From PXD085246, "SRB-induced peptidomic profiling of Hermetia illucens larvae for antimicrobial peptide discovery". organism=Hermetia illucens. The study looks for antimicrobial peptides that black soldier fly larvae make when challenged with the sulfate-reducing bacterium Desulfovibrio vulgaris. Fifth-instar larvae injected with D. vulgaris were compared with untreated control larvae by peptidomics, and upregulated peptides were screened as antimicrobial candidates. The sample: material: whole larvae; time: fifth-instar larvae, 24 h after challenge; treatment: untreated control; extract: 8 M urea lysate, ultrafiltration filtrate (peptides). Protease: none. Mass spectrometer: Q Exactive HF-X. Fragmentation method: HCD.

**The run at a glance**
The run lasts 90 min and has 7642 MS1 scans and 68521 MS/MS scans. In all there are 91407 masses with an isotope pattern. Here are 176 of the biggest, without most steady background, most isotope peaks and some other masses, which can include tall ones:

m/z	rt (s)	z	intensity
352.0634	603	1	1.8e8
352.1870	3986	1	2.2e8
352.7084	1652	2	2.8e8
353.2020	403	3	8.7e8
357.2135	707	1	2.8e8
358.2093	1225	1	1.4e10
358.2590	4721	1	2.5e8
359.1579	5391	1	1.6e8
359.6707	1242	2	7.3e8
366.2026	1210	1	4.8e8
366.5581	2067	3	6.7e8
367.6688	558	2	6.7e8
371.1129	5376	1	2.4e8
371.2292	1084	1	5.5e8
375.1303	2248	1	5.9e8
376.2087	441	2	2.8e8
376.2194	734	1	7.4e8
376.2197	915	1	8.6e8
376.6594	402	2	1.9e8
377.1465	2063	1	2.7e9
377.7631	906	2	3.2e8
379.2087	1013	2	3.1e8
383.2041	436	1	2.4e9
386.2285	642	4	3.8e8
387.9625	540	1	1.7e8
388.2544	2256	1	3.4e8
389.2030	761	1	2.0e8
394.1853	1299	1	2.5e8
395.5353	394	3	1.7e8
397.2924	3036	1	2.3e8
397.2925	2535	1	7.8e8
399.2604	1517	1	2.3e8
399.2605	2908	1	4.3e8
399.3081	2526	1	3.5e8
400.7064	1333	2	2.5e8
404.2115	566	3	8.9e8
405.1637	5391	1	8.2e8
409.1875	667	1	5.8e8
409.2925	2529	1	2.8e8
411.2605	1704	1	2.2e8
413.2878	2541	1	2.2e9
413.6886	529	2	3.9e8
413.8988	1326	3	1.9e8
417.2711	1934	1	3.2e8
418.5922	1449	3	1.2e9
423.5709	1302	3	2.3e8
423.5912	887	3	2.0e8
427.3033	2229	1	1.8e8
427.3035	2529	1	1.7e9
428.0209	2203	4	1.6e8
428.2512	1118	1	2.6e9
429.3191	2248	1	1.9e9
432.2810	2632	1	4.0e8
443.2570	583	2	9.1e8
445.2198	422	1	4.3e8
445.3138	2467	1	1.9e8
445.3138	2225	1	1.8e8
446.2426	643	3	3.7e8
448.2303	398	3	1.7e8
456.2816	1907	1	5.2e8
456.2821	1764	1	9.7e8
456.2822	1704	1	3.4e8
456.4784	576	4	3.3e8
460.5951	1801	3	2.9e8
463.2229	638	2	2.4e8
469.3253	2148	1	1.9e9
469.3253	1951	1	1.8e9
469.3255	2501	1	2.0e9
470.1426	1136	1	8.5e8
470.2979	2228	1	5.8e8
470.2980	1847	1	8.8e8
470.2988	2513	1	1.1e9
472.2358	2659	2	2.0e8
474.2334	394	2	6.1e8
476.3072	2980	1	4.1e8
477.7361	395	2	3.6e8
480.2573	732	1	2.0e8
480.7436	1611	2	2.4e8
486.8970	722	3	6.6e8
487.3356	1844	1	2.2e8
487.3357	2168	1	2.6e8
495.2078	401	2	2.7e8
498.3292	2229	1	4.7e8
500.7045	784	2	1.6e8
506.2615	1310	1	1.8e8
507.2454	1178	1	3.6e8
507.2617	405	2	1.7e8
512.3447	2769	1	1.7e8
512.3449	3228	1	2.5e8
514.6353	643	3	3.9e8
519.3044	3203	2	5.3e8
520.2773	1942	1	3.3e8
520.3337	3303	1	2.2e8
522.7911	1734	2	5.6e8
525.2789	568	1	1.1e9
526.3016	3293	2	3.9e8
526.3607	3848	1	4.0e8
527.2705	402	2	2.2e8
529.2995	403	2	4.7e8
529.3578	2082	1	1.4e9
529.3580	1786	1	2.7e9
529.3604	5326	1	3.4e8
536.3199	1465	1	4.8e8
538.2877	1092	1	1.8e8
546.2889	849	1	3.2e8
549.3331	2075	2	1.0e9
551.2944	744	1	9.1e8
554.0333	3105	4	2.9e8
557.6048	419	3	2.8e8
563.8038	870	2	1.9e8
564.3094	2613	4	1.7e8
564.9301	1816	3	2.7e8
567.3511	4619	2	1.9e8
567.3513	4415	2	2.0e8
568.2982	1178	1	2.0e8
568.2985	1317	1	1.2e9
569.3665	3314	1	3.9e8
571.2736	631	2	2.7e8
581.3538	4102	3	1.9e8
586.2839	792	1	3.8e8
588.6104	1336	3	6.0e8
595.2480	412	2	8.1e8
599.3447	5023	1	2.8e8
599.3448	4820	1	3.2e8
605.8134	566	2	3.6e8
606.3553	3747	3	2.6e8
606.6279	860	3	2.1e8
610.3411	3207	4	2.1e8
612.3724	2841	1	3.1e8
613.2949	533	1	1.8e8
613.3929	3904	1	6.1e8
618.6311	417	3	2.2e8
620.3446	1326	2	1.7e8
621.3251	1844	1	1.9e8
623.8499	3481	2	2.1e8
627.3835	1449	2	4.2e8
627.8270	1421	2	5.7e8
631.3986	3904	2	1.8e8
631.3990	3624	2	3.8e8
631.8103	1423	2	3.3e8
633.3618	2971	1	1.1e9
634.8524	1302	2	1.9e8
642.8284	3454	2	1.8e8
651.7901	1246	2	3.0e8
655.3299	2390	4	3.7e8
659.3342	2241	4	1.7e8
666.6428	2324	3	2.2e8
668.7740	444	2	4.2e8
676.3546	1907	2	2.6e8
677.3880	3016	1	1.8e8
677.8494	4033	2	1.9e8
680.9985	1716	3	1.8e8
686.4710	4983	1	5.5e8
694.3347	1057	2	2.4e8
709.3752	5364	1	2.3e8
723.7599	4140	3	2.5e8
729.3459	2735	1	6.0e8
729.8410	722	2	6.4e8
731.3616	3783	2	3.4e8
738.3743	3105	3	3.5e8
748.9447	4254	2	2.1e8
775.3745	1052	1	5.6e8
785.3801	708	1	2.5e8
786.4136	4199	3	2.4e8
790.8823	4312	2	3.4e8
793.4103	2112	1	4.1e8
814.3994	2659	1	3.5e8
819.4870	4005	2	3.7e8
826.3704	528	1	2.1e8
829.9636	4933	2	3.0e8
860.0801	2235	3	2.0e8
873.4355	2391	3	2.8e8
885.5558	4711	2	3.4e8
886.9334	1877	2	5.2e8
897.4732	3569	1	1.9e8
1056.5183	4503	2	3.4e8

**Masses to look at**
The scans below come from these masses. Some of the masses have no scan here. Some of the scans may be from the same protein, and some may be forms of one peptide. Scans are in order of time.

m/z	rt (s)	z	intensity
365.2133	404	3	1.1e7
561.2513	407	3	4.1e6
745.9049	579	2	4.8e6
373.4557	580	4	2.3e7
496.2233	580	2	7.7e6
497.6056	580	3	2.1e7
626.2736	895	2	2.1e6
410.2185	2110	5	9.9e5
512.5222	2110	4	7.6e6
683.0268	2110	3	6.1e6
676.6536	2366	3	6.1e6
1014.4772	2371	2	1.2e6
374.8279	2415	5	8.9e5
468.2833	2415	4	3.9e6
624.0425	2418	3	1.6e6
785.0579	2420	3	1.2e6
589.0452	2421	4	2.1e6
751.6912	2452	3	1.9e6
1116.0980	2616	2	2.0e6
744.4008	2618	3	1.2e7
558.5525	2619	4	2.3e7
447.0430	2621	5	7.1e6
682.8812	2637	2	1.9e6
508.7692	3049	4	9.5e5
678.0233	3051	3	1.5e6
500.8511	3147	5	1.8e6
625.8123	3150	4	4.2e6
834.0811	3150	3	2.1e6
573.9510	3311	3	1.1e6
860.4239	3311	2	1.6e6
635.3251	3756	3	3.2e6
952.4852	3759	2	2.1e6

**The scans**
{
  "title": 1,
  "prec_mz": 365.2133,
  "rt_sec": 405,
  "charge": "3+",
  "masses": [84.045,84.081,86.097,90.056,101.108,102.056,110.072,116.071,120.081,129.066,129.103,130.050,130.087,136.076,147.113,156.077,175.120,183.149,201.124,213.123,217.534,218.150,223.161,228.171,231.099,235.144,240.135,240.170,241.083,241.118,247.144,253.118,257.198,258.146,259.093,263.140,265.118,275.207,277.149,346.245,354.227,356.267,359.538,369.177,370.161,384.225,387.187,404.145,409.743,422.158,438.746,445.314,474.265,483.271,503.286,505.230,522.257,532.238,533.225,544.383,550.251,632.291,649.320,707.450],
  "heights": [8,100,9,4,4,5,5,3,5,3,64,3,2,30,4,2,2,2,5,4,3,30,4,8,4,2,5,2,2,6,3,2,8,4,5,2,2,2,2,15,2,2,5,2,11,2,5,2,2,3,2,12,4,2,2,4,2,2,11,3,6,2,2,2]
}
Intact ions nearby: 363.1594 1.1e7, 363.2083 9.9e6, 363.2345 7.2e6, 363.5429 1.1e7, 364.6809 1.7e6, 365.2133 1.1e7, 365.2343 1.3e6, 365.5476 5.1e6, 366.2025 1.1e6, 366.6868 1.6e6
Best candidate: KEEYVVKKA
Probability correct: 99%
Protein: Pupal cuticle protein (HERILL_LOCUS12885, A0A7R8V080)
Ion assignments:
84.045  Imm-E-H2O
84.081  Imm-K-NH3
90.056  y1
101.108  a1
102.056  Imm-E
136.076  Imm-Y
201.124  y2-NH3
218.150  y2
223.161  y4++
240.135  b2-H2O
241.118  b2-NH3
258.146  b2
346.245  y3
354.227  y6++
356.267  int VKK
359.538  prec-NH3+++
369.177  b3-H2O
370.161  b3-NH3
387.187  b3
404.145  int EEY-H2O
409.743  y7-H2O++
422.158  int EEY
438.746  b7++
445.314  y4
474.265  y8-H2O++
483.271  y8++
522.257  a4
532.238  b4-H2O
533.225  b4-NH3
544.383  y5
550.251  b4
632.291  b5-NH3
649.320  b5
707.450  y6

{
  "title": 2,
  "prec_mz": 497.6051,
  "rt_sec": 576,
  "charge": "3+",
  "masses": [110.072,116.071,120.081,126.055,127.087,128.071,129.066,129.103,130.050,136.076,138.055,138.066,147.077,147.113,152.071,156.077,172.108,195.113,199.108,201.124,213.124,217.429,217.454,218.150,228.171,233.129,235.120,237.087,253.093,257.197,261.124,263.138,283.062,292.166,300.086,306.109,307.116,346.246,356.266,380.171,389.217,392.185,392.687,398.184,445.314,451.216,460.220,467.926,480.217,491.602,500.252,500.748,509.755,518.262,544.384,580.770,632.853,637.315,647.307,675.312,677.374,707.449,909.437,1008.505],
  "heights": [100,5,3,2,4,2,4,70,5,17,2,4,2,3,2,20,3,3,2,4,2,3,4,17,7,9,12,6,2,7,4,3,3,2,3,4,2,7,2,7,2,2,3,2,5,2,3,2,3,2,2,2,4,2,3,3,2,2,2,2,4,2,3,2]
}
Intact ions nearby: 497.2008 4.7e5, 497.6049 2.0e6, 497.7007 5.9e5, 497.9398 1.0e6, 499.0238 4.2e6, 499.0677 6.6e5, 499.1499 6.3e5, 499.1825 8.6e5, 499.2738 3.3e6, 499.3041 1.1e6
Compared with scan 1, this peptide measures about 397.18 Da heavier. Shared peaks include that scan's y2, y3, y4, y5 and y6.
Best candidate: HPYKEEYVVKKA
Probability correct: 99%
Protein: Pupal cuticle protein (HERILL_LOCUS12885, A0A7R8V080)
Ion assignments:
110.072  Imm-H
136.076  Imm-Y
201.124  y2-NH3
218.150  y2
228.171  int VK
233.129  int PY-CO
235.120  b2
257.197  int KK
261.124  int PY
263.138  int YV
292.166  int YK
346.246  y3
356.266  int VKK
380.171  b3-H2O
389.217  int PYK
392.185  int EYV
392.687  b6++
398.184  b3
445.314  y4
491.602  prec-H2O+++
518.262  int PYKE
544.384  y5
637.315  b5-H2O
647.307  int PYKEE
677.374  y11++
707.449  y6

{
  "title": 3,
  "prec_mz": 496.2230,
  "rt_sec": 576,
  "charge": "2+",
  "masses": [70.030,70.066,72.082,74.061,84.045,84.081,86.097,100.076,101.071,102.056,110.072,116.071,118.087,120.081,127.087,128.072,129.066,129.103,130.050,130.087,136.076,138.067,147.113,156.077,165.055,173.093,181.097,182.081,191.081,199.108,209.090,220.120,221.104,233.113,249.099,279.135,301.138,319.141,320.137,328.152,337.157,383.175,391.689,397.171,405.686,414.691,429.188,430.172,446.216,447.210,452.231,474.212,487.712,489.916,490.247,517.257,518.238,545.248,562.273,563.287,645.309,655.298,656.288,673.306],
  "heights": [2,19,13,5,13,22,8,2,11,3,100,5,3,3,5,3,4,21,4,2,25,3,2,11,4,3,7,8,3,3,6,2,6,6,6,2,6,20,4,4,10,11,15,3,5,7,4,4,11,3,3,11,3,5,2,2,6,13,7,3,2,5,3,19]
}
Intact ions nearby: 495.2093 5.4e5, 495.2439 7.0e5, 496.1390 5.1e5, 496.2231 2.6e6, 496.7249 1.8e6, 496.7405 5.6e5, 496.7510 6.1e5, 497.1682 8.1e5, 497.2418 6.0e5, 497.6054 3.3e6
Best candidate: [Gln->pyro-Glu]-QPQHAQHY
Probability correct: 99%
Protein: Pupal cuticle protein (HERILL_LOCUS12885, A0A7R8V080)
Ion assignments:
70.066  Imm-P
84.045  a1
101.071  Imm-Q
110.072  Imm-H
136.076  Imm-Y
181.097  a2
182.081  y1
191.081  b2-H2O
209.090  b2
319.141  y2
328.152  y5++
397.171  b7-NH3++
405.686  b7++
429.188  y3-H2O
430.172  y3-NH3
446.216  a4
474.212  b4
487.712  prec-NH3++
517.257  a5
518.238  y4
545.248  b5
562.273  int PQHAQ
645.309  a6
655.298  y5
656.288  b6-NH3
673.306  b6

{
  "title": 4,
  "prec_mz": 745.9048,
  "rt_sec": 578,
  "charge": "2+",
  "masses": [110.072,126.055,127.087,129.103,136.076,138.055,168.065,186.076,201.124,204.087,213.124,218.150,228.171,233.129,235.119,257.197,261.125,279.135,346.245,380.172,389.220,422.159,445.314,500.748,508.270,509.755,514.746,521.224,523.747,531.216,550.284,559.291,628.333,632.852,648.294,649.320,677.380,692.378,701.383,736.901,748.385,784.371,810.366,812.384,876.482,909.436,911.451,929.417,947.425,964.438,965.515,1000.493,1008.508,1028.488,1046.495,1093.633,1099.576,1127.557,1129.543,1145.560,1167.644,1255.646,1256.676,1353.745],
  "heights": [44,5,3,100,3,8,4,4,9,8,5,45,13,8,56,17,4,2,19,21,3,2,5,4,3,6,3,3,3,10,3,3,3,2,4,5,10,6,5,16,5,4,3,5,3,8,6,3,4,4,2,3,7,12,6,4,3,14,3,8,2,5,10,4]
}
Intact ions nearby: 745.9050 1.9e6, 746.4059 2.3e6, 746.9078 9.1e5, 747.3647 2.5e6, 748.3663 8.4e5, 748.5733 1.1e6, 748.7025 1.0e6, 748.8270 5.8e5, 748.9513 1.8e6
The same neutral mass as scan 2, in a different charge state and at about the same time. Shared peaks include that scan's b2, y2, y3, y4 and y11++.
Best candidate: HPYKEEYVVKKA
Probability correct: 99%
Protein: Pupal cuticle protein (HERILL_LOCUS12885, A0A7R8V080)
Ion assignments:
110.072  Imm-H
136.076  Imm-Y
201.124  y2-NH3
218.150  y2
228.171  int VK
233.129  int PY-CO
235.119  b2
257.197  int KK
261.125  int PY
346.245  y3
380.172  b3-H2O
389.220  int PYK
422.159  int EEY
445.314  y4
508.270  b4-H2O
514.746  b8-H2O++
521.224  int EEYV
523.747  b8++
628.333  b10-H2O++
677.380  y11++
692.378  b11-H2O++
701.383  b11++
736.901  prec-H2O++
784.371  b6
810.366  int PYKEEY
929.417  b7-H2O
947.425  b7
965.515  y8
1028.488  b8-H2O
1046.495  b8
1093.633  y9
1127.557  b9-H2O
1145.560  b9
1255.646  b10-H2O
1256.676  y10
1353.745  y11

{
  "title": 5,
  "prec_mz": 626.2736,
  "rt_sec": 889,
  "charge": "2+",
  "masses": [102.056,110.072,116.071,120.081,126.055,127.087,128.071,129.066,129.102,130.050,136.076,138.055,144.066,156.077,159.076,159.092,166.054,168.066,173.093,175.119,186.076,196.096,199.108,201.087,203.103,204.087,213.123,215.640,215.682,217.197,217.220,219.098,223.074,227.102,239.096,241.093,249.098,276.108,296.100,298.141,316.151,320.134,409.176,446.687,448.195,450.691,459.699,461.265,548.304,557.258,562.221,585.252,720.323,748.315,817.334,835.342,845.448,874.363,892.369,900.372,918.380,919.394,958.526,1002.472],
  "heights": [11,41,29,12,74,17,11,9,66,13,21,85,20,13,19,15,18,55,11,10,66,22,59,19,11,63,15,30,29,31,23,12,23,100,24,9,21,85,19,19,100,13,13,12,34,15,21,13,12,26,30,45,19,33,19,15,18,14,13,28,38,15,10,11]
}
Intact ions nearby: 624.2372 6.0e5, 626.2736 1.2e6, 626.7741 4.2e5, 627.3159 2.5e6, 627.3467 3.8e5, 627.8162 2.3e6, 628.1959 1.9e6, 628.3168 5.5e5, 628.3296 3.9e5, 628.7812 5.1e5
Best candidate: [Gln->pyro-Glu]-QHAQHYSTPEA
Probability correct: 99%
Protein: Pupal cuticle protein (HERILL_LOCUS12885, A0A7R8V080)
Ion assignments:
102.056  Imm-E
110.072  Imm-H
136.076  Imm-Y
201.087  y2-H2O
219.098  y2
249.098  b2
298.141  y3-H2O
316.151  y3
320.134  b3
409.176  b7-H2O++
448.195  b4
459.699  b8-H2O++
557.258  a5
585.252  b5
720.323  a6
748.315  b6
817.334  b7-H2O
835.342  b7
918.380  b8-H2O

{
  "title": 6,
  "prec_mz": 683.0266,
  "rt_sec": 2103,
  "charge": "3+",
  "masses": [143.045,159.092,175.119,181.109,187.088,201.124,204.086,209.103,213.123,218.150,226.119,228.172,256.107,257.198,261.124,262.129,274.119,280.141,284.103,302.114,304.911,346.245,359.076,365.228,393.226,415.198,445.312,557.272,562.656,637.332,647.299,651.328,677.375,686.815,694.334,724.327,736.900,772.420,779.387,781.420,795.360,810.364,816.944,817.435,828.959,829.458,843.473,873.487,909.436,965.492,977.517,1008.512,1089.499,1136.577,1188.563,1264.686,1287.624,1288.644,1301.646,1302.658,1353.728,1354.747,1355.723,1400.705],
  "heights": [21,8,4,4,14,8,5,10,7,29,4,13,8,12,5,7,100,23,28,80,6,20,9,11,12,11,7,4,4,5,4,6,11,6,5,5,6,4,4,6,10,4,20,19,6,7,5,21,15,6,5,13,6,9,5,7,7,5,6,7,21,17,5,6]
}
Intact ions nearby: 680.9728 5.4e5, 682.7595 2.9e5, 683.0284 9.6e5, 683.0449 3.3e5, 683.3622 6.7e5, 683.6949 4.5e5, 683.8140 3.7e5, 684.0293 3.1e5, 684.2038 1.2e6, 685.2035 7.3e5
Against scan 4, this peptide measures about 556.26 Da heavier. The peaks in common include scan 4's y2, y3, y4, y11 and y11++.
Best candidate: DWIAAHPYKEEYVVKKA
Probability correct: 99%
Protein: Pupal cuticle protein (HERILL_LOCUS12885, A0A7R8V080)
Ion assignments:
159.092  Imm-W
181.109  int AH-CO
201.124  y2-NH3
209.103  int AH
218.150  y2
228.172  int VK
257.198  int KK
261.124  int PY
274.119  a2
280.141  int AAH
284.103  b2-H2O
302.114  b2
346.245  y3
393.226  int IAAH
415.198  b3
445.312  y4
557.272  b5
647.299  int PYKEE
677.375  y11++
694.334  b6
736.900  y12-H2O++
772.420  y13-H2O++
781.420  y13++
810.364  int PYKEEY
816.944  y14++
873.487  y15++
1353.728  y11

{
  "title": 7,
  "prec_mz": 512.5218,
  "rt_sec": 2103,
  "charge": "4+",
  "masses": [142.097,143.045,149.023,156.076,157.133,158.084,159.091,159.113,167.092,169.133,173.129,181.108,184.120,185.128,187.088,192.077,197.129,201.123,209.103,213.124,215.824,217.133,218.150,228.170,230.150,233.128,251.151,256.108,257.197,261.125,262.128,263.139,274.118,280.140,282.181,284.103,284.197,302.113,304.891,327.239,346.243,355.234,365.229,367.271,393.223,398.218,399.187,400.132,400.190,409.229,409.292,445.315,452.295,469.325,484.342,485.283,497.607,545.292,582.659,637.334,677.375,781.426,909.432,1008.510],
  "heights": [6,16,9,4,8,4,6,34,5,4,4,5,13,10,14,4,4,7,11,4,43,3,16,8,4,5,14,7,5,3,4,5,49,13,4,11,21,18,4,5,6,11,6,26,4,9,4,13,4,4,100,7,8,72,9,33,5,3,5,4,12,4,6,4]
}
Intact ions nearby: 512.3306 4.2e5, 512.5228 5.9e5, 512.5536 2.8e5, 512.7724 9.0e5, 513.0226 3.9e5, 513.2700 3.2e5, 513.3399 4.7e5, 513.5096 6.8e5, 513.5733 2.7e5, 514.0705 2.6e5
Same neutral mass as scan 6, in a different charge state and at about the same time. The peaks in common include that scan's b2, y2, y3, y4, y11++ and y13++.
Best candidate: DWIAAHPYKEEYVVKKA
Probability correct: 90%
Protein: Pupal cuticle protein (HERILL_LOCUS12885, A0A7R8V080)
Ion assignments:
159.091  Imm-W
201.123  y2-NH3
218.150  y2
274.118  a2
284.103  b2-H2O
302.113  b2
346.243  y3
445.315  y4
497.607  y12+++
582.659  y15+++
677.375  y11++
781.426  y13++

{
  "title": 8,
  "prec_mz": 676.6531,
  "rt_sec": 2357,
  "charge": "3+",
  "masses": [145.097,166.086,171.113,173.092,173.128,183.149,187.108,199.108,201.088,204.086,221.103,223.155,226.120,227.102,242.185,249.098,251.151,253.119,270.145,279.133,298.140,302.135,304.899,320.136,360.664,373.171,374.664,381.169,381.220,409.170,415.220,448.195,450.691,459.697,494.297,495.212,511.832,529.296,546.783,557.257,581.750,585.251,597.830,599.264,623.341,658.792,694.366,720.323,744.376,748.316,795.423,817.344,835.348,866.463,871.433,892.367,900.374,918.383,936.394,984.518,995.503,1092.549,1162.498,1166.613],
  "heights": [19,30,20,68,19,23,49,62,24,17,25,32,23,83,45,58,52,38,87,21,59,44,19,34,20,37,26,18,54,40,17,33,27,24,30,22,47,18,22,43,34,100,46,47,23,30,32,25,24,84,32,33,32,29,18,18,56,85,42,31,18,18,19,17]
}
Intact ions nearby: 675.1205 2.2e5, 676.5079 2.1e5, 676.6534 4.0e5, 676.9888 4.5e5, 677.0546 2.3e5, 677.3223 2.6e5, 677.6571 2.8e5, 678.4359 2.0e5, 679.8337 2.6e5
Compared with scan 5, this peptide measures about 776.40 Da heavier. The peaks in common include scan 5's b2, b3, b4, b5, b6 and b7. Shifted by that mass: scan 5's y2 to 995.503 (y9 here), y3 to 1092.549 (y10 here).
Best candidate: [Gln->pyro-Glu]-QHAQHYSTPEATAEIKSF
Probability correct: 99%
Protein: Pupal cuticle protein (HERILL_LOCUS12885, A0A7R8V080)
Ion assignments:
145.097  int AT-CO
166.086  y1
171.113  int TP-CO
173.092  int AT
199.108  int TP
201.088  int EA
221.103  a2
227.102  int PE
242.185  int IK
249.098  b2
253.119  y2
298.140  int PEA
302.135  int EAT
320.136  b3
373.171  int EATA
374.664  b6++
409.170  b7-H2O++
415.220  int TAEI
448.195  b4
459.697  b8-H2O++
494.297  y4
546.783  y10++
557.257  a5
581.750  b10++
585.251  b5
599.264  int PEATAE
623.341  y5
658.792  b12-H2O++
720.323  a6
748.316  b6
795.423  y7
817.344  b7-H2O
835.348  b7
866.463  y8
918.383  b8-H2O
936.394  b8
995.503  y9
1092.549  y10
1162.498  b10

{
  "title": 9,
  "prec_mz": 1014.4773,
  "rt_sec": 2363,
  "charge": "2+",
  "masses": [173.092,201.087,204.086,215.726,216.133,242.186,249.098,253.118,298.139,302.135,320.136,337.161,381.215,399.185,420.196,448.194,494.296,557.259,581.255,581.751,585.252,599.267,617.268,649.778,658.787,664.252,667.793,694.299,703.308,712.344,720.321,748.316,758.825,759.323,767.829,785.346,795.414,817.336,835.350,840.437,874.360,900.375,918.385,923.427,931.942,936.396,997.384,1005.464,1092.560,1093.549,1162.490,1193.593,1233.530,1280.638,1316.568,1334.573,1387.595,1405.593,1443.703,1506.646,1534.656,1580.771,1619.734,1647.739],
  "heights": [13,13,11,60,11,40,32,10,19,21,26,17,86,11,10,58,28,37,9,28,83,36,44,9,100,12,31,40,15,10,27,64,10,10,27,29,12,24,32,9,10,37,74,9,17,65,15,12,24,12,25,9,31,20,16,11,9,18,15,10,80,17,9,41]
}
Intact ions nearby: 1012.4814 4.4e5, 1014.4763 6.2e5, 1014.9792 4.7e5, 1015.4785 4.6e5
The same neutral mass as scan 8, at another charge and at about the same time. The peaks in common include scan 8's b6, b7, b8, b10, b10++, y2, y4 and y10.
Best candidate: [Gln->pyro-Glu]-QHAQHYSTPEATAEIKSF
Probability correct: 99%
Protein: Pupal cuticle protein (HERILL_LOCUS12885, A0A7R8V080)
Ion assignments:
173.092  int AT
201.087  int EA
216.133  int KS
242.186  int IK
249.098  b2
253.118  y2
298.139  int PEA
302.135  int EAT
320.136  b3
337.161  int HAQ
381.215  y3
399.185  int TPEA
420.196  a4
448.194  b4
494.296  y4
557.259  a5
581.751  b10++
585.252  b5
599.267  int PEATAE
617.268  b11++
658.787  b12-H2O++
667.793  b12++
694.299  b13-H2O++
703.308  b13++
720.321  a6
748.316  b6
758.825  b14-H2O++
759.323  b14-NH3++
767.829  b14++
817.336  b7-H2O
835.350  b7
918.385  b8-H2O
923.427  b17-NH3++
931.942  b17++
936.396  b8
1005.464  prec-H2O++
1092.560  y10
1162.490  b10
1193.593  y11
1233.530  b11
1280.638  y12
1316.568  b12-H2O
1334.573  b12
1387.595  b13-H2O
1443.703  y13
1534.656  b14
1580.771  y14
1647.739  b15

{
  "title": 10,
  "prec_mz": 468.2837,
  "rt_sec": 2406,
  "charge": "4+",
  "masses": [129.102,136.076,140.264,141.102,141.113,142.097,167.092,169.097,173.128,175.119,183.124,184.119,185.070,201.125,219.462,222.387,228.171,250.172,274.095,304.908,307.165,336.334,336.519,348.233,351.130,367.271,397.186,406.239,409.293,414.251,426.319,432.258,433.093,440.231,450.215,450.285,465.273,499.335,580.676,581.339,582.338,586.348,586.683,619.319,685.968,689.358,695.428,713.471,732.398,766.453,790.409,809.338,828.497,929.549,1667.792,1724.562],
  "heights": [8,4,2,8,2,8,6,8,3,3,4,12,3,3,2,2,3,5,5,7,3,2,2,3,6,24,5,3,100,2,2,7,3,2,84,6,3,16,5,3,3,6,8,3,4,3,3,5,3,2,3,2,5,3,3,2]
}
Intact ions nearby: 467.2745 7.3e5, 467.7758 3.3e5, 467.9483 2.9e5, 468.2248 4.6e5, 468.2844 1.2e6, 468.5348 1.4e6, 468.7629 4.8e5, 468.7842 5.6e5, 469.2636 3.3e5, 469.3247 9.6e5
Best candidate: ISTLREKLTDLTPKVR
Probability correct: 90%
Protein: Phosphoenolpyruvate carboxykinase [GTP] (HERILL_LOCUS11345, A0A7R8UZD9)
Ion assignments:
173.128  a2
175.119  y1
201.125  b2
250.172  y4++
348.233  y6-H2O++
406.239  b7-NH3++
465.273  y8++
499.335  y4
586.348  y15+++
586.683  y15+++ isotope
713.471  y6
828.497  b7
929.549  y8

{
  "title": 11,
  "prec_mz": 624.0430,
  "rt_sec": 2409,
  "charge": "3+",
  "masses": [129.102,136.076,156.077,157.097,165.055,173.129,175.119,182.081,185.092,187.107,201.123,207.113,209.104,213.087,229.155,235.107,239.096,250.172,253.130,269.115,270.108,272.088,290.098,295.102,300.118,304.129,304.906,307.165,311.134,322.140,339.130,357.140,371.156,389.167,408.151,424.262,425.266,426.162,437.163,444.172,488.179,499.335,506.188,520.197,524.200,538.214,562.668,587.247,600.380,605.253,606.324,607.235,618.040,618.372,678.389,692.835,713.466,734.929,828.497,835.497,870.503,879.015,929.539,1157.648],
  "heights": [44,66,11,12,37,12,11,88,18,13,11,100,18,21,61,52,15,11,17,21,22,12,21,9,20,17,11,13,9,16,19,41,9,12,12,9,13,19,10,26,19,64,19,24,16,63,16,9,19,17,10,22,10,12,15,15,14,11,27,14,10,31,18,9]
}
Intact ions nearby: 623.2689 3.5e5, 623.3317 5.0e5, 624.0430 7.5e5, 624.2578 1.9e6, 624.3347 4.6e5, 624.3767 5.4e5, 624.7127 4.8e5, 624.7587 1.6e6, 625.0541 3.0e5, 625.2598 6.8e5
Same neutral mass as scan 10, at another charge and at about the same time. The peaks in common include scan 10's b2, b7, y1, y4, y4++, y6 and y8.
Best candidate: ISTLREKLTDLTPKVR
Probability correct: 99%
Protein: Phosphoenolpyruvate carboxykinase [GTP] (HERILL_LOCUS11345, A0A7R8UZD9)
Ion assignments:
173.129  a2
175.119  y1
201.123  b2
250.172  y4++
499.335  y4
600.380  y5
618.040  prec-H2O+++
618.372  prec-NH3+++
713.466  y6
734.929  b13++
828.497  b7
835.497  y14++
870.503  y15-NH3++
879.015  y15++
929.539  y8
1157.648  b10

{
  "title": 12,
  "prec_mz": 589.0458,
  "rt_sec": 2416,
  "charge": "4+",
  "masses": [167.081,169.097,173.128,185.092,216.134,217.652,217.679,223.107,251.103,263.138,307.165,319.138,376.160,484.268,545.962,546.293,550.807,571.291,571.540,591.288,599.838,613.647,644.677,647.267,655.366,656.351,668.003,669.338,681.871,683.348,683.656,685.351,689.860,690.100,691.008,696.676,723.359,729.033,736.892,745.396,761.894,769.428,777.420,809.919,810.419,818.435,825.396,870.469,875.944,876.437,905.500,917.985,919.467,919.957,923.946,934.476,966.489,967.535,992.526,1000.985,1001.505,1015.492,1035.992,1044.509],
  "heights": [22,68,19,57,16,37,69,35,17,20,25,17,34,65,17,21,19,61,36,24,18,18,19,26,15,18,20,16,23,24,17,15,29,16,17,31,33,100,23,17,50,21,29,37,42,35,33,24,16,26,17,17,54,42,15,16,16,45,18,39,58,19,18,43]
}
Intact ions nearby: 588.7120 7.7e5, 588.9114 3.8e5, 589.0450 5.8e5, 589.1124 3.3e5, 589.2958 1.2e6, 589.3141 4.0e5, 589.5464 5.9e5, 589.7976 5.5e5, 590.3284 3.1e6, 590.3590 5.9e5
Best candidate: APPSYSDLGKQSRDIFSKGYH
Probability correct: 99%
Protein: Voltage-dependent anion-selective channel (HERILL_LOCUS2403, A0A7R8YN45)
Ion assignments:
169.097  b2
319.138  y2
376.160  y3
545.962  y14+++
546.293  y14+++ isotope
591.288  y5
647.267  int PPSYSD
669.338  y11++
685.351  b13-H2O++
696.676  y18+++
729.033  y19+++
761.894  y13++
809.919  y14-NH3++
810.419  y14-NH3++ isotope
818.435  y14++
875.944  y15++
919.467  y16++
1000.985  y17++
1035.992  y18-NH3++
1044.509  y18++

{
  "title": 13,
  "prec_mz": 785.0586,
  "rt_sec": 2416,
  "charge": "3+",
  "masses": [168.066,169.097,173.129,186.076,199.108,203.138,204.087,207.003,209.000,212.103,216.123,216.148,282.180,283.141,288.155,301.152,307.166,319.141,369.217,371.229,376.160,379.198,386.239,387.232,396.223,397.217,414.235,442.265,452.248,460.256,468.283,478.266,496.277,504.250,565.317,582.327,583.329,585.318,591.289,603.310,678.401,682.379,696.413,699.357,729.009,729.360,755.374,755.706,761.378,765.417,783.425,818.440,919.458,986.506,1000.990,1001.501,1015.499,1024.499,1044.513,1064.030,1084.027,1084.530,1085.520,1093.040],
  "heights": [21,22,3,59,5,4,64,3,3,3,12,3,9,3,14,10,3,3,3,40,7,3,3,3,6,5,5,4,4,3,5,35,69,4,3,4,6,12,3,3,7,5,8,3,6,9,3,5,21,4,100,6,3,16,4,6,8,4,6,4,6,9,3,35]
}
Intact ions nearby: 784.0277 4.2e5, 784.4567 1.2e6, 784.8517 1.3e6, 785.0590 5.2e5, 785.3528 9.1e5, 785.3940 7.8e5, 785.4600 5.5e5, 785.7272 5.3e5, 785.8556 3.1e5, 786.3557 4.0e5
The same neutral mass as scan 12, in a different charge state and at about the same time. Recurring here: that scan's b2, y2, y3, y5, y14++, y16++, y17++ and y18++.
Best candidate: APPSYSDLGKQSRDIFSKGYH
Probability correct: 90%
Protein: Voltage-dependent anion-selective channel (HERILL_LOCUS2403, A0A7R8YN45)
Ion assignments:
169.097  b2
319.141  y2
376.160  y3
504.250  y4
591.289  y5
761.378  y20+++
818.440  y14++
919.458  y16++
1000.990  y17++
1044.513  y18++
1084.027  y19-H2O++
1084.530  y19-NH3++
1093.040  y19++

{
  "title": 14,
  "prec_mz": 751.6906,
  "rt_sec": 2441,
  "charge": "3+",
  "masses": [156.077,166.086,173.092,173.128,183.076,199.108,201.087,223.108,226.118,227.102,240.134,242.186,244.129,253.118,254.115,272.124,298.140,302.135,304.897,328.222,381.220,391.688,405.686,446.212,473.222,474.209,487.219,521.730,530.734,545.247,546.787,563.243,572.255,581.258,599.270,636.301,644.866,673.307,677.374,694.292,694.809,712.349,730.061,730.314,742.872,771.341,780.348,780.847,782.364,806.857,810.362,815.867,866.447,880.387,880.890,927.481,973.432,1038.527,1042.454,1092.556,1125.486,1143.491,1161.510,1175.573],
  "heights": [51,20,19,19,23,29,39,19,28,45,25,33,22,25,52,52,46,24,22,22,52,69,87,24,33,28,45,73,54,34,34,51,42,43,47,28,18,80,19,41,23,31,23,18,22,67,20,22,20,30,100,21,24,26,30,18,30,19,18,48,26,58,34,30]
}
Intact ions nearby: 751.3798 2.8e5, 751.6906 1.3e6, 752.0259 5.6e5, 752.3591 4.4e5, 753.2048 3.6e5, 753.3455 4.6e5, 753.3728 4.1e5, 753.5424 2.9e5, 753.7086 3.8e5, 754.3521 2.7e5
Against scan 9, the neutral mass is about 225.11 Da heavier. Recurring here: scan 9's y2 and y10. Moved by the same mass: scan 9's b2 to 474.209 (b4 here), b3 to 545.247 (b5 here), b4 to 673.307 (b6 here), b5 to 810.362 (b7 here), b6 to 973.432 (b8 here).
Best candidate: [Gln->pyro-Glu]-QPQHAQHYSTPEATAEIKSF
Probability correct: 99%
Protein: Pupal cuticle protein (HERILL_LOCUS12885, A0A7R8V080)
Ion assignments:
166.086  y1
173.092  int AT
183.076  int EA-H2O
199.108  int TP
201.087  int EA
226.118  int PQ
227.102  int PE
242.186  int IK
244.129  int ATA
253.118  y2
298.140  int PEA
302.135  int EAT
405.686  b7++
446.212  a4
474.209  b4
487.219  b8++
521.730  b9-H2O++
530.734  b9++
545.247  b5
546.787  y10++
572.255  b10-H2O++
581.258  b10++
599.270  int PEATAE
673.307  b6
771.341  b14-H2O++
780.348  b14++
780.847  b14++ isotope
782.364  y14-NH3++
806.857  b15-H2O++
810.362  b7
815.867  b15++
880.387  b16++
880.890  b16++ isotope
973.432  b8
1042.454  b9-H2O
1092.556  y10
1143.491  b10-H2O
1161.510  b10

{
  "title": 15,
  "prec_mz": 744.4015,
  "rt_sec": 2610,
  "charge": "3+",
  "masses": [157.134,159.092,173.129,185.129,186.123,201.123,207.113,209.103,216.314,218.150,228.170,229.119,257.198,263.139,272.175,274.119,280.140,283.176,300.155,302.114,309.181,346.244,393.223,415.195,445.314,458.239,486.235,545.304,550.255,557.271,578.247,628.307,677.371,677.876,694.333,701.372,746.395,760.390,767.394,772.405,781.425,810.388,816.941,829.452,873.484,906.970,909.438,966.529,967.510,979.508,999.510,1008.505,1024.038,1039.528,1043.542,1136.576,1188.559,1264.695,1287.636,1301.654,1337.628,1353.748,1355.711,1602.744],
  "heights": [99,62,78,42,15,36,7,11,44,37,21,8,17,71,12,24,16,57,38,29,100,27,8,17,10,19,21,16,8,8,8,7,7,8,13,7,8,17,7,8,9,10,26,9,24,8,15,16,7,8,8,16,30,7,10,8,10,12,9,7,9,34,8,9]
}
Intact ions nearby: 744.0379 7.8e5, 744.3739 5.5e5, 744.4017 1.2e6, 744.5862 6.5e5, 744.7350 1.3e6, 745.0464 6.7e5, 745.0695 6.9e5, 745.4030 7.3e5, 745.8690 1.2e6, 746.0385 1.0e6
Relative to scan 7, this peptide measures about 184.12 Da heavier. Shared peaks include scan 7's y2, y3, y4, y11++ and y13++. Moved by the same mass: that scan's b2 to 486.235 (b4 here).
Best candidate: ALDWIAAHPYKEEYVVKKA
Probability correct: 99%
Protein: Pupal cuticle protein (HERILL_LOCUS12885, A0A7R8V080)
Ion assignments:
157.134  a2
159.092  Imm-W
185.129  b2
201.123  y2-NH3
218.150  y2
280.140  int AAH
300.155  b3
346.244  y3
393.223  int IAAH
415.195  int LDW
445.314  y4
458.239  a4
486.235  b4
550.255  int YKEE
677.371  y11++
677.876  y11++ isotope
781.425  y13++
816.941  y14++
873.484  y15++
966.529  y16++
1024.038  y17++
1353.748  y11

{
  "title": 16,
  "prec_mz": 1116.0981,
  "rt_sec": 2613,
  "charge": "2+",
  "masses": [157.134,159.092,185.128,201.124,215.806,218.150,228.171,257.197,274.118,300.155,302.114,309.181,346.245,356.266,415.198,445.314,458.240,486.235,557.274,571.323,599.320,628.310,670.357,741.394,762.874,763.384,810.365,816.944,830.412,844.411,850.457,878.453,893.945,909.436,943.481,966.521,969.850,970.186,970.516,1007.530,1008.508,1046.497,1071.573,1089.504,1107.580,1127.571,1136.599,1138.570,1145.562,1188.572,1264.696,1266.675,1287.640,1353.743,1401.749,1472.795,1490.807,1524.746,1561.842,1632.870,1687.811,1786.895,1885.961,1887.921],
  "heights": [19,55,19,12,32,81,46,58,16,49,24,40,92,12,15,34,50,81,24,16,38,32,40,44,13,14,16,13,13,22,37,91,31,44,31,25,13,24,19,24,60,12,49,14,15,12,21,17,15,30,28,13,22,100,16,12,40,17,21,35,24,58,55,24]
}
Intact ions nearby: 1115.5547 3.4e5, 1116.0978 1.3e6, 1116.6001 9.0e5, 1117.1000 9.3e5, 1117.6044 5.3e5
Same neutral mass as scan 15, at another charge and at about the same time. Recurring here: that scan's b3, b4, y2, y3, y4, y11, y14++ and y16++.
Best candidate: ALDWIAAHPYKEEYVVKKA
Probability correct: 99%
Protein: Pupal cuticle protein (HERILL_LOCUS12885, A0A7R8V080)
Ion assignments:
157.134  a2
159.092  Imm-W
185.128  b2
201.124  y2-NH3
218.150  y2
228.171  int VK
257.197  int KK
274.118  int DW-CO
300.155  b3
302.114  int DW
346.245  y3
356.266  int VKK
415.198  int LDW
445.314  y4
458.240  a4
486.235  b4
571.323  a5
599.320  b5
670.357  b6
741.394  b7
762.874  b13++
810.365  int PYKEEY
816.944  y14++
844.411  b14++
850.457  a8
878.453  b8
893.945  b15++
943.481  b16++
966.521  y16++
1007.530  b17++
1071.573  b18++
1107.580  prec-NH3++
1138.570  b10
1266.675  b11
1353.743  y11
1472.795  y12-H2O
1490.807  y12
1524.746  b13
1561.842  y13
1632.870  y14
1687.811  b14
1786.895  b15
1885.961  b16

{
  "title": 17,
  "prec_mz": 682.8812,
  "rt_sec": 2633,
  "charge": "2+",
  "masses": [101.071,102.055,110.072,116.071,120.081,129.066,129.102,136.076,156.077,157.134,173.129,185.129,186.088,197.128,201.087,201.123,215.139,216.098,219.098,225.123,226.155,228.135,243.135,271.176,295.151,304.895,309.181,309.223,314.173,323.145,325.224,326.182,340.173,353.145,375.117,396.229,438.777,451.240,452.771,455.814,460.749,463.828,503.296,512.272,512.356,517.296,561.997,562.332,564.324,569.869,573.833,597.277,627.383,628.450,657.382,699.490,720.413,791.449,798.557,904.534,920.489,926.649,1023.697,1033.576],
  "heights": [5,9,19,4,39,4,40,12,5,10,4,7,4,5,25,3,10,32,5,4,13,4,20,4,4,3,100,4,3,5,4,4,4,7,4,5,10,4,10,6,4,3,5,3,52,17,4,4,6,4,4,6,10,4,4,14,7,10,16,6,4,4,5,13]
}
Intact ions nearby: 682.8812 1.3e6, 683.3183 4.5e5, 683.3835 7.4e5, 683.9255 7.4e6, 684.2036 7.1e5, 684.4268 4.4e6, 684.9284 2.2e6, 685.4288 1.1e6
Best candidate: AGGHKIGVALELEA
Probability correct: 99%
Protein: Voltage-dependent anion-selective channel (HERILL_LOCUS2403, A0A7R8YN45)
Ion assignments:
101.071  a2
102.055  Imm-E
110.072  Imm-H
129.066  b2
186.088  b3
201.087  y2-H2O
219.098  y2
228.135  int GVA
295.151  a4
314.173  y3-H2O
323.145  b4
396.229  b9++
451.240  b5
452.771  b10++
517.296  b11++
564.324  b6
573.833  b12++
720.413  b8
791.449  b9
904.534  b10
1033.576  b11

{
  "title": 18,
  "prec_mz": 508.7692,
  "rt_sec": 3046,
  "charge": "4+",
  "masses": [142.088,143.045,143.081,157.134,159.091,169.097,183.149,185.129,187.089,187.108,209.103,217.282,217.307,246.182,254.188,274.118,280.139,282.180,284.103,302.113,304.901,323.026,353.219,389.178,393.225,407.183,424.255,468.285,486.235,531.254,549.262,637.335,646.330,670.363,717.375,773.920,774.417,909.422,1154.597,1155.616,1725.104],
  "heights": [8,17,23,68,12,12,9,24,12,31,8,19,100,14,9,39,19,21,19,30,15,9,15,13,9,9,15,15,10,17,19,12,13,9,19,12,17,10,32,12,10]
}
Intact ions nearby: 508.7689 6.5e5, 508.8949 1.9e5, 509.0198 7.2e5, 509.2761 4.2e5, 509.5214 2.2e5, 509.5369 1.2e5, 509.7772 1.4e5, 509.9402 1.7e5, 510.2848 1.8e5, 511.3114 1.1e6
Against scan 16, the neutral mass is about 199.13 Da lighter. Shared peaks include scan 16's b2, b4 and b6. Shifted by that mass, divided by the ion's charge: scan 16's y4 to 246.182 (y2 here), y11 to 1154.597 (y9 here), y14++ to 717.375 (y12++ here).
Best candidate: ALDWIAAHPYKEEYVVK
Probability correct: 90%
Protein: Pupal cuticle protein (HERILL_LOCUS12885, A0A7R8V080)
Ion assignments:
157.134  a2
159.091  Imm-W
185.129  b2
246.182  y2
280.139  int AAH
393.225  int IAAH
486.235  b4
637.335  y10-H2O++
646.330  y10++
670.363  b6
717.375  y12++
773.920  y13++
774.417  y13++ isotope
1154.597  y9

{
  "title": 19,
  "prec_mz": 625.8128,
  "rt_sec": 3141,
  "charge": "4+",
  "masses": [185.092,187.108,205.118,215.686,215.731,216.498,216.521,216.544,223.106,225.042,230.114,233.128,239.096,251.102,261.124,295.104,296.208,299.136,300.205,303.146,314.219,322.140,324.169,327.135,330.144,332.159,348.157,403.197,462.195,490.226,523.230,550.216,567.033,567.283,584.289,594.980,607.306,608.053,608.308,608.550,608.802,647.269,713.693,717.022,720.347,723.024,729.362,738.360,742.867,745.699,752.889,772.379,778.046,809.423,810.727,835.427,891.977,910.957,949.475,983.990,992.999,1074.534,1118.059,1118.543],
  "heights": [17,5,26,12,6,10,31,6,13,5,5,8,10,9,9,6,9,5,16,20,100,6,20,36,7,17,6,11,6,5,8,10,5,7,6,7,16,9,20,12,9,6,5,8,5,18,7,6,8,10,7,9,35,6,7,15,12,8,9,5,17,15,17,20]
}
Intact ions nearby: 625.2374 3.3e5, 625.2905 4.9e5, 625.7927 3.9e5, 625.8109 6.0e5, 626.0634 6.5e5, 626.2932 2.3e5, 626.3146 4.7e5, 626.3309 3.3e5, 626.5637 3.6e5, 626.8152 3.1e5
Relative to scan 12, this peptide measures about 147.07 Da heavier. Moved by the same mass, divided by the ion's charge: that scan's y3 to 523.230 (y4 here), y5 to 738.360 (y6 here), y11++ to 742.867 (y12++ here), y13++ to 835.427 (y14++ here), y14++ to 891.977 (y15++ here).
Best candidate: APPSYSDLGKQSRDIFSKGYHF
Probability correct: 99%
Protein: Voltage-dependent anion-selective channel (HERILL_LOCUS2403, A0A7R8YN45)
Ion assignments:
303.146  y2
330.144  int PSY-H2O
348.157  int PSY
523.230  y4
550.216  int PSYSD
594.980  y15+++
607.306  b12-H2O++
608.053  y21++++
608.308  y21++++ isotope
647.269  int PPSYSD
720.347  y6-H2O
738.360  y6
742.867  y12++
745.699  y19+++
778.046  y20+++
835.427  y14++
891.977  y15++
949.475  y16++
983.990  y17-H2O++
992.999  y17++
1074.534  y18++
1118.059  y19++

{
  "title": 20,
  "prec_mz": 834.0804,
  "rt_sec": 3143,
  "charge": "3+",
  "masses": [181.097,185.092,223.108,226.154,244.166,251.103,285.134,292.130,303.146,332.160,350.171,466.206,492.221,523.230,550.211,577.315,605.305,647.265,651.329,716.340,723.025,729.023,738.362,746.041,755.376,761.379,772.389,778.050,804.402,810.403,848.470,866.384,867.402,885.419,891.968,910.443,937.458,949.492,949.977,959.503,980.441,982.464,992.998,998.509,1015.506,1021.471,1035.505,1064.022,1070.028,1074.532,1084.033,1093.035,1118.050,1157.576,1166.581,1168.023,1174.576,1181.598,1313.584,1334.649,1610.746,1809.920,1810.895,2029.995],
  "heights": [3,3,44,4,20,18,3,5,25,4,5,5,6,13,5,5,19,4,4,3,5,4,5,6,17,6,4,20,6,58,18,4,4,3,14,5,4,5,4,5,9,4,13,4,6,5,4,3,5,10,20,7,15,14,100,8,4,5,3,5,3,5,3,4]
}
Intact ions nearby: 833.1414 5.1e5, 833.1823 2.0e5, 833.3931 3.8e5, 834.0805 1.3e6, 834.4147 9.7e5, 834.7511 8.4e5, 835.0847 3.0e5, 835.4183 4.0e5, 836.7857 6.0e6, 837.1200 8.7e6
Same neutral mass as scan 19, in a different charge state and at about the same time. Shared peaks include scan 19's y4, y6, y15++, y16++, y17++, y18++, y19++ and y20+++.
Best candidate: APPSYSDLGKQSRDIFSKGYHF
Probability correct: 99%
Protein: Voltage-dependent anion-selective channel (HERILL_LOCUS2403, A0A7R8YN45)
Ion assignments:
285.134  y2-H2O
303.146  y2
466.206  y3
523.230  y4
550.211  int PSYSD
647.265  int PPSYSD
651.329  y5
738.362  y6
778.050  y20+++
810.403  y21+++
867.402  y7-H2O
885.419  y7
891.968  y15++
949.492  y16++
992.998  y17++
998.509  y8
1074.532  y18++
1118.050  y19++
1157.576  y20-H2O++
1166.581  y20++

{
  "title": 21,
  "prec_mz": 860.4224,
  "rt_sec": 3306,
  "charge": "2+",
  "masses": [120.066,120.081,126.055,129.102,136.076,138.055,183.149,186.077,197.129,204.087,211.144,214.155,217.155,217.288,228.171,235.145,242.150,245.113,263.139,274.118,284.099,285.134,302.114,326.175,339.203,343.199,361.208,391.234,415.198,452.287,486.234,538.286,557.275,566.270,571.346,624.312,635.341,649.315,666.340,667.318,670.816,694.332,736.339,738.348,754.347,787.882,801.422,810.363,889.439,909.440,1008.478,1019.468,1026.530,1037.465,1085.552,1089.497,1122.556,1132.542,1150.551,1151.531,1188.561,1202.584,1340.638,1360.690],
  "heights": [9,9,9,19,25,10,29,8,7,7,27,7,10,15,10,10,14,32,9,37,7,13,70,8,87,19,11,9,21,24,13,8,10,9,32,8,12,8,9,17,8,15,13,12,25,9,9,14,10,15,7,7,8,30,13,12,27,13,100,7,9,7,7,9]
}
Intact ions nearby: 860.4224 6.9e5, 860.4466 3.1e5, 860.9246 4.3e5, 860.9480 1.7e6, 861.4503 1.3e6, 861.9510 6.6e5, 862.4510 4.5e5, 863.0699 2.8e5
Compared with scan 6, the neutral mass is about 327.23 Da lighter. Recurring here: that scan's b2, b3, b5 and b6.
Best candidate: DWIAAHPYKEEYVV
Probability correct: 99%
Protein: Pupal cuticle protein (HERILL_LOCUS12885, A0A7R8V080)
Ion assignments:
136.076  Imm-Y
217.155  y2
274.118  a2
284.099  b2-H2O
302.114  b2
415.198  b3
486.234  b4
557.275  b5
666.340  a6
670.816  b11++
694.332  b6
810.363  int PYKEEY
1340.638  b11

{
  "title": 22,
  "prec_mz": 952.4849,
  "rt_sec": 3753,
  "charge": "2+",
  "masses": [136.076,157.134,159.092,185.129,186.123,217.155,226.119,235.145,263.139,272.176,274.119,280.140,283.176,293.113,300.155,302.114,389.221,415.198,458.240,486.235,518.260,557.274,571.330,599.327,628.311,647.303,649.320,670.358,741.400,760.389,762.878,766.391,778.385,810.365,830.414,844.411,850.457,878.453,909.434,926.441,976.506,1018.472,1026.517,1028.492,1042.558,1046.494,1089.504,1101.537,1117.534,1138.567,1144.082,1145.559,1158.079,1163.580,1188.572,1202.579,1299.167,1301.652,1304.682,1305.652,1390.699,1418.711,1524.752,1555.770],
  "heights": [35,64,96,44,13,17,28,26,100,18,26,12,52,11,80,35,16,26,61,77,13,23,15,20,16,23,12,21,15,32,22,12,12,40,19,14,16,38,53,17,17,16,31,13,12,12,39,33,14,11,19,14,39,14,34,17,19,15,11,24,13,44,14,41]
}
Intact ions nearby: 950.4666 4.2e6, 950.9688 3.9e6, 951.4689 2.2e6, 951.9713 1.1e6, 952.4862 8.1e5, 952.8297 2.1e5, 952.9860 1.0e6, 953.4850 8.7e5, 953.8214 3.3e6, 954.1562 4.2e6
Against scan 18, the neutral mass is about 128.09 Da lighter. Shared peaks include that scan's b2, b4 and b6. Moved by the same mass: that scan's y9 to 1026.517 (y8 here).
Best candidate: ALDWIAAHPYKEEYVV
Probability correct: 99%
Protein: Pupal cuticle protein (HERILL_LOCUS12885, A0A7R8V080)
Ion assignments:
136.076  Imm-Y
157.134  a2
159.092  Imm-W
185.129  b2
217.155  y2
280.140  int AAH
300.155  b3
389.221  int PYK
415.198  int LDW
458.240  a4
486.235  b4
518.260  int PYKE
647.303  int PYKEE
670.358  b6
741.400  b7
762.878  b13++
766.391  y6
810.365  int PYKEEY
844.411  b14++
850.457  a8
878.453  b8
1026.517  y8
1138.567  b10
1145.559  y9-H2O
1163.580  y9
1305.652  y11
1524.752  b13

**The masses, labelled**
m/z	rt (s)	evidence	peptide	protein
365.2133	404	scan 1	KEEYVVKKA	Pupal cuticle protein (A0A7R8V080)
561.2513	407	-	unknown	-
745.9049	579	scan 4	HPYKEEYVVKKA	Pupal cuticle protein (A0A7R8V080)
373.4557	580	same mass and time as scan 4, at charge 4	HPYKEEYVVKKA	Pupal cuticle protein (A0A7R8V080)
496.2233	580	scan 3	[Gln->pyro-Glu]-QPQHAQHY	Pupal cuticle protein (A0A7R8V080)
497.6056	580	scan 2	HPYKEEYVVKKA	Pupal cuticle protein (A0A7R8V080)
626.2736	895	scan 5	[Gln->pyro-Glu]-QHAQHYSTPEA	Pupal cuticle protein (A0A7R8V080)
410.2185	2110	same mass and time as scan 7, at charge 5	DWIAAHPYKEEYVVKKA	Pupal cuticle protein (A0A7R8V080)
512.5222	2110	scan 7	DWIAAHPYKEEYVVKKA	Pupal cuticle protein (A0A7R8V080)
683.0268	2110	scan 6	DWIAAHPYKEEYVVKKA	Pupal cuticle protein (A0A7R8V080)
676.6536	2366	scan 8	[Gln->pyro-Glu]-QHAQHYSTPEATAEIKSF	Pupal cuticle protein (A0A7R8V080)
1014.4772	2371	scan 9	[Gln->pyro-Glu]-QHAQHYSTPEATAEIKSF	Pupal cuticle protein (A0A7R8V080)
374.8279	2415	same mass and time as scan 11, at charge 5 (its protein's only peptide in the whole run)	ISTLREKLTDLTPKVR	Phosphoenolpyruvate carboxykinase [GTP] (A0A7R8UZD9) (rests on one peptide)
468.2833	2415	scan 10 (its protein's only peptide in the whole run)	ISTLREKLTDLTPKVR	Phosphoenolpyruvate carboxykinase [GTP] (A0A7R8UZD9) (rests on one peptide)
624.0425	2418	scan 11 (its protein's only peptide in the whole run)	ISTLREKLTDLTPKVR	Phosphoenolpyruvate carboxykinase [GTP] (A0A7R8UZD9) (rests on one peptide)
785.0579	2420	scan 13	APPSYSDLGKQSRDIFSKGYH	Voltage-dependent anion-selective channel (A0A7R8YN45)
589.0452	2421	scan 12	APPSYSDLGKQSRDIFSKGYH	Voltage-dependent anion-selective channel (A0A7R8YN45)
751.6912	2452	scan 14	[Gln->pyro-Glu]-QPQHAQHYSTPEATAEIKSF	Pupal cuticle protein (A0A7R8V080)
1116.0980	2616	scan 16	ALDWIAAHPYKEEYVVKKA	Pupal cuticle protein (A0A7R8V080)
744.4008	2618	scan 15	ALDWIAAHPYKEEYVVKKA	Pupal cuticle protein (A0A7R8V080)
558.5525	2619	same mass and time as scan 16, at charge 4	ALDWIAAHPYKEEYVVKKA	Pupal cuticle protein (A0A7R8V080)
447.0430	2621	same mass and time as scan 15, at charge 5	ALDWIAAHPYKEEYVVKKA	Pupal cuticle protein (A0A7R8V080)
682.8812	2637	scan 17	AGGHKIGVALELEA	Voltage-dependent anion-selective channel (A0A7R8YN45)
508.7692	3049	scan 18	ALDWIAAHPYKEEYVVK	Pupal cuticle protein (A0A7R8V080)
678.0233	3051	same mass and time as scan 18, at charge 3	ALDWIAAHPYKEEYVVK	Pupal cuticle protein (A0A7R8V080)
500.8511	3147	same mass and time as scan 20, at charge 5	APPSYSDLGKQSRDIFSKGYHF	Voltage-dependent anion-selective channel (A0A7R8YN45)
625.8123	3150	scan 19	APPSYSDLGKQSRDIFSKGYHF	Voltage-dependent anion-selective channel (A0A7R8YN45)
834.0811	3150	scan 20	APPSYSDLGKQSRDIFSKGYHF	Voltage-dependent anion-selective channel (A0A7R8YN45)
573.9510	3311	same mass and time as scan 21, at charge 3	DWIAAHPYKEEYVV	Pupal cuticle protein (A0A7R8V080)
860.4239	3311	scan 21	DWIAAHPYKEEYVV	Pupal cuticle protein (A0A7R8V080)
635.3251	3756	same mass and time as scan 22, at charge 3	ALDWIAAHPYKEEYVV	Pupal cuticle protein (A0A7R8V080)
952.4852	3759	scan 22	ALDWIAAHPYKEEYVV	Pupal cuticle protein (A0A7R8V080)

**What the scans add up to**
- Scans 1, 2, 3, 4, 5, 6, 7, 8, 9, 14, 15, 16, 18, 21 and 22: 11 peptides of Pupal cuticle protein (HERILL_LOCUS12885, A0A7R8V080). These scans cover residues 17-36 and 110-128 of its 128 residues.
- Scans 12, 13, 17, 19 and 20: 3 peptides of Voltage-dependent anion-selective channel (HERILL_LOCUS2403, A0A7R8YN45). These scans cover residues 2-23 and 269-282 of its 282 residues.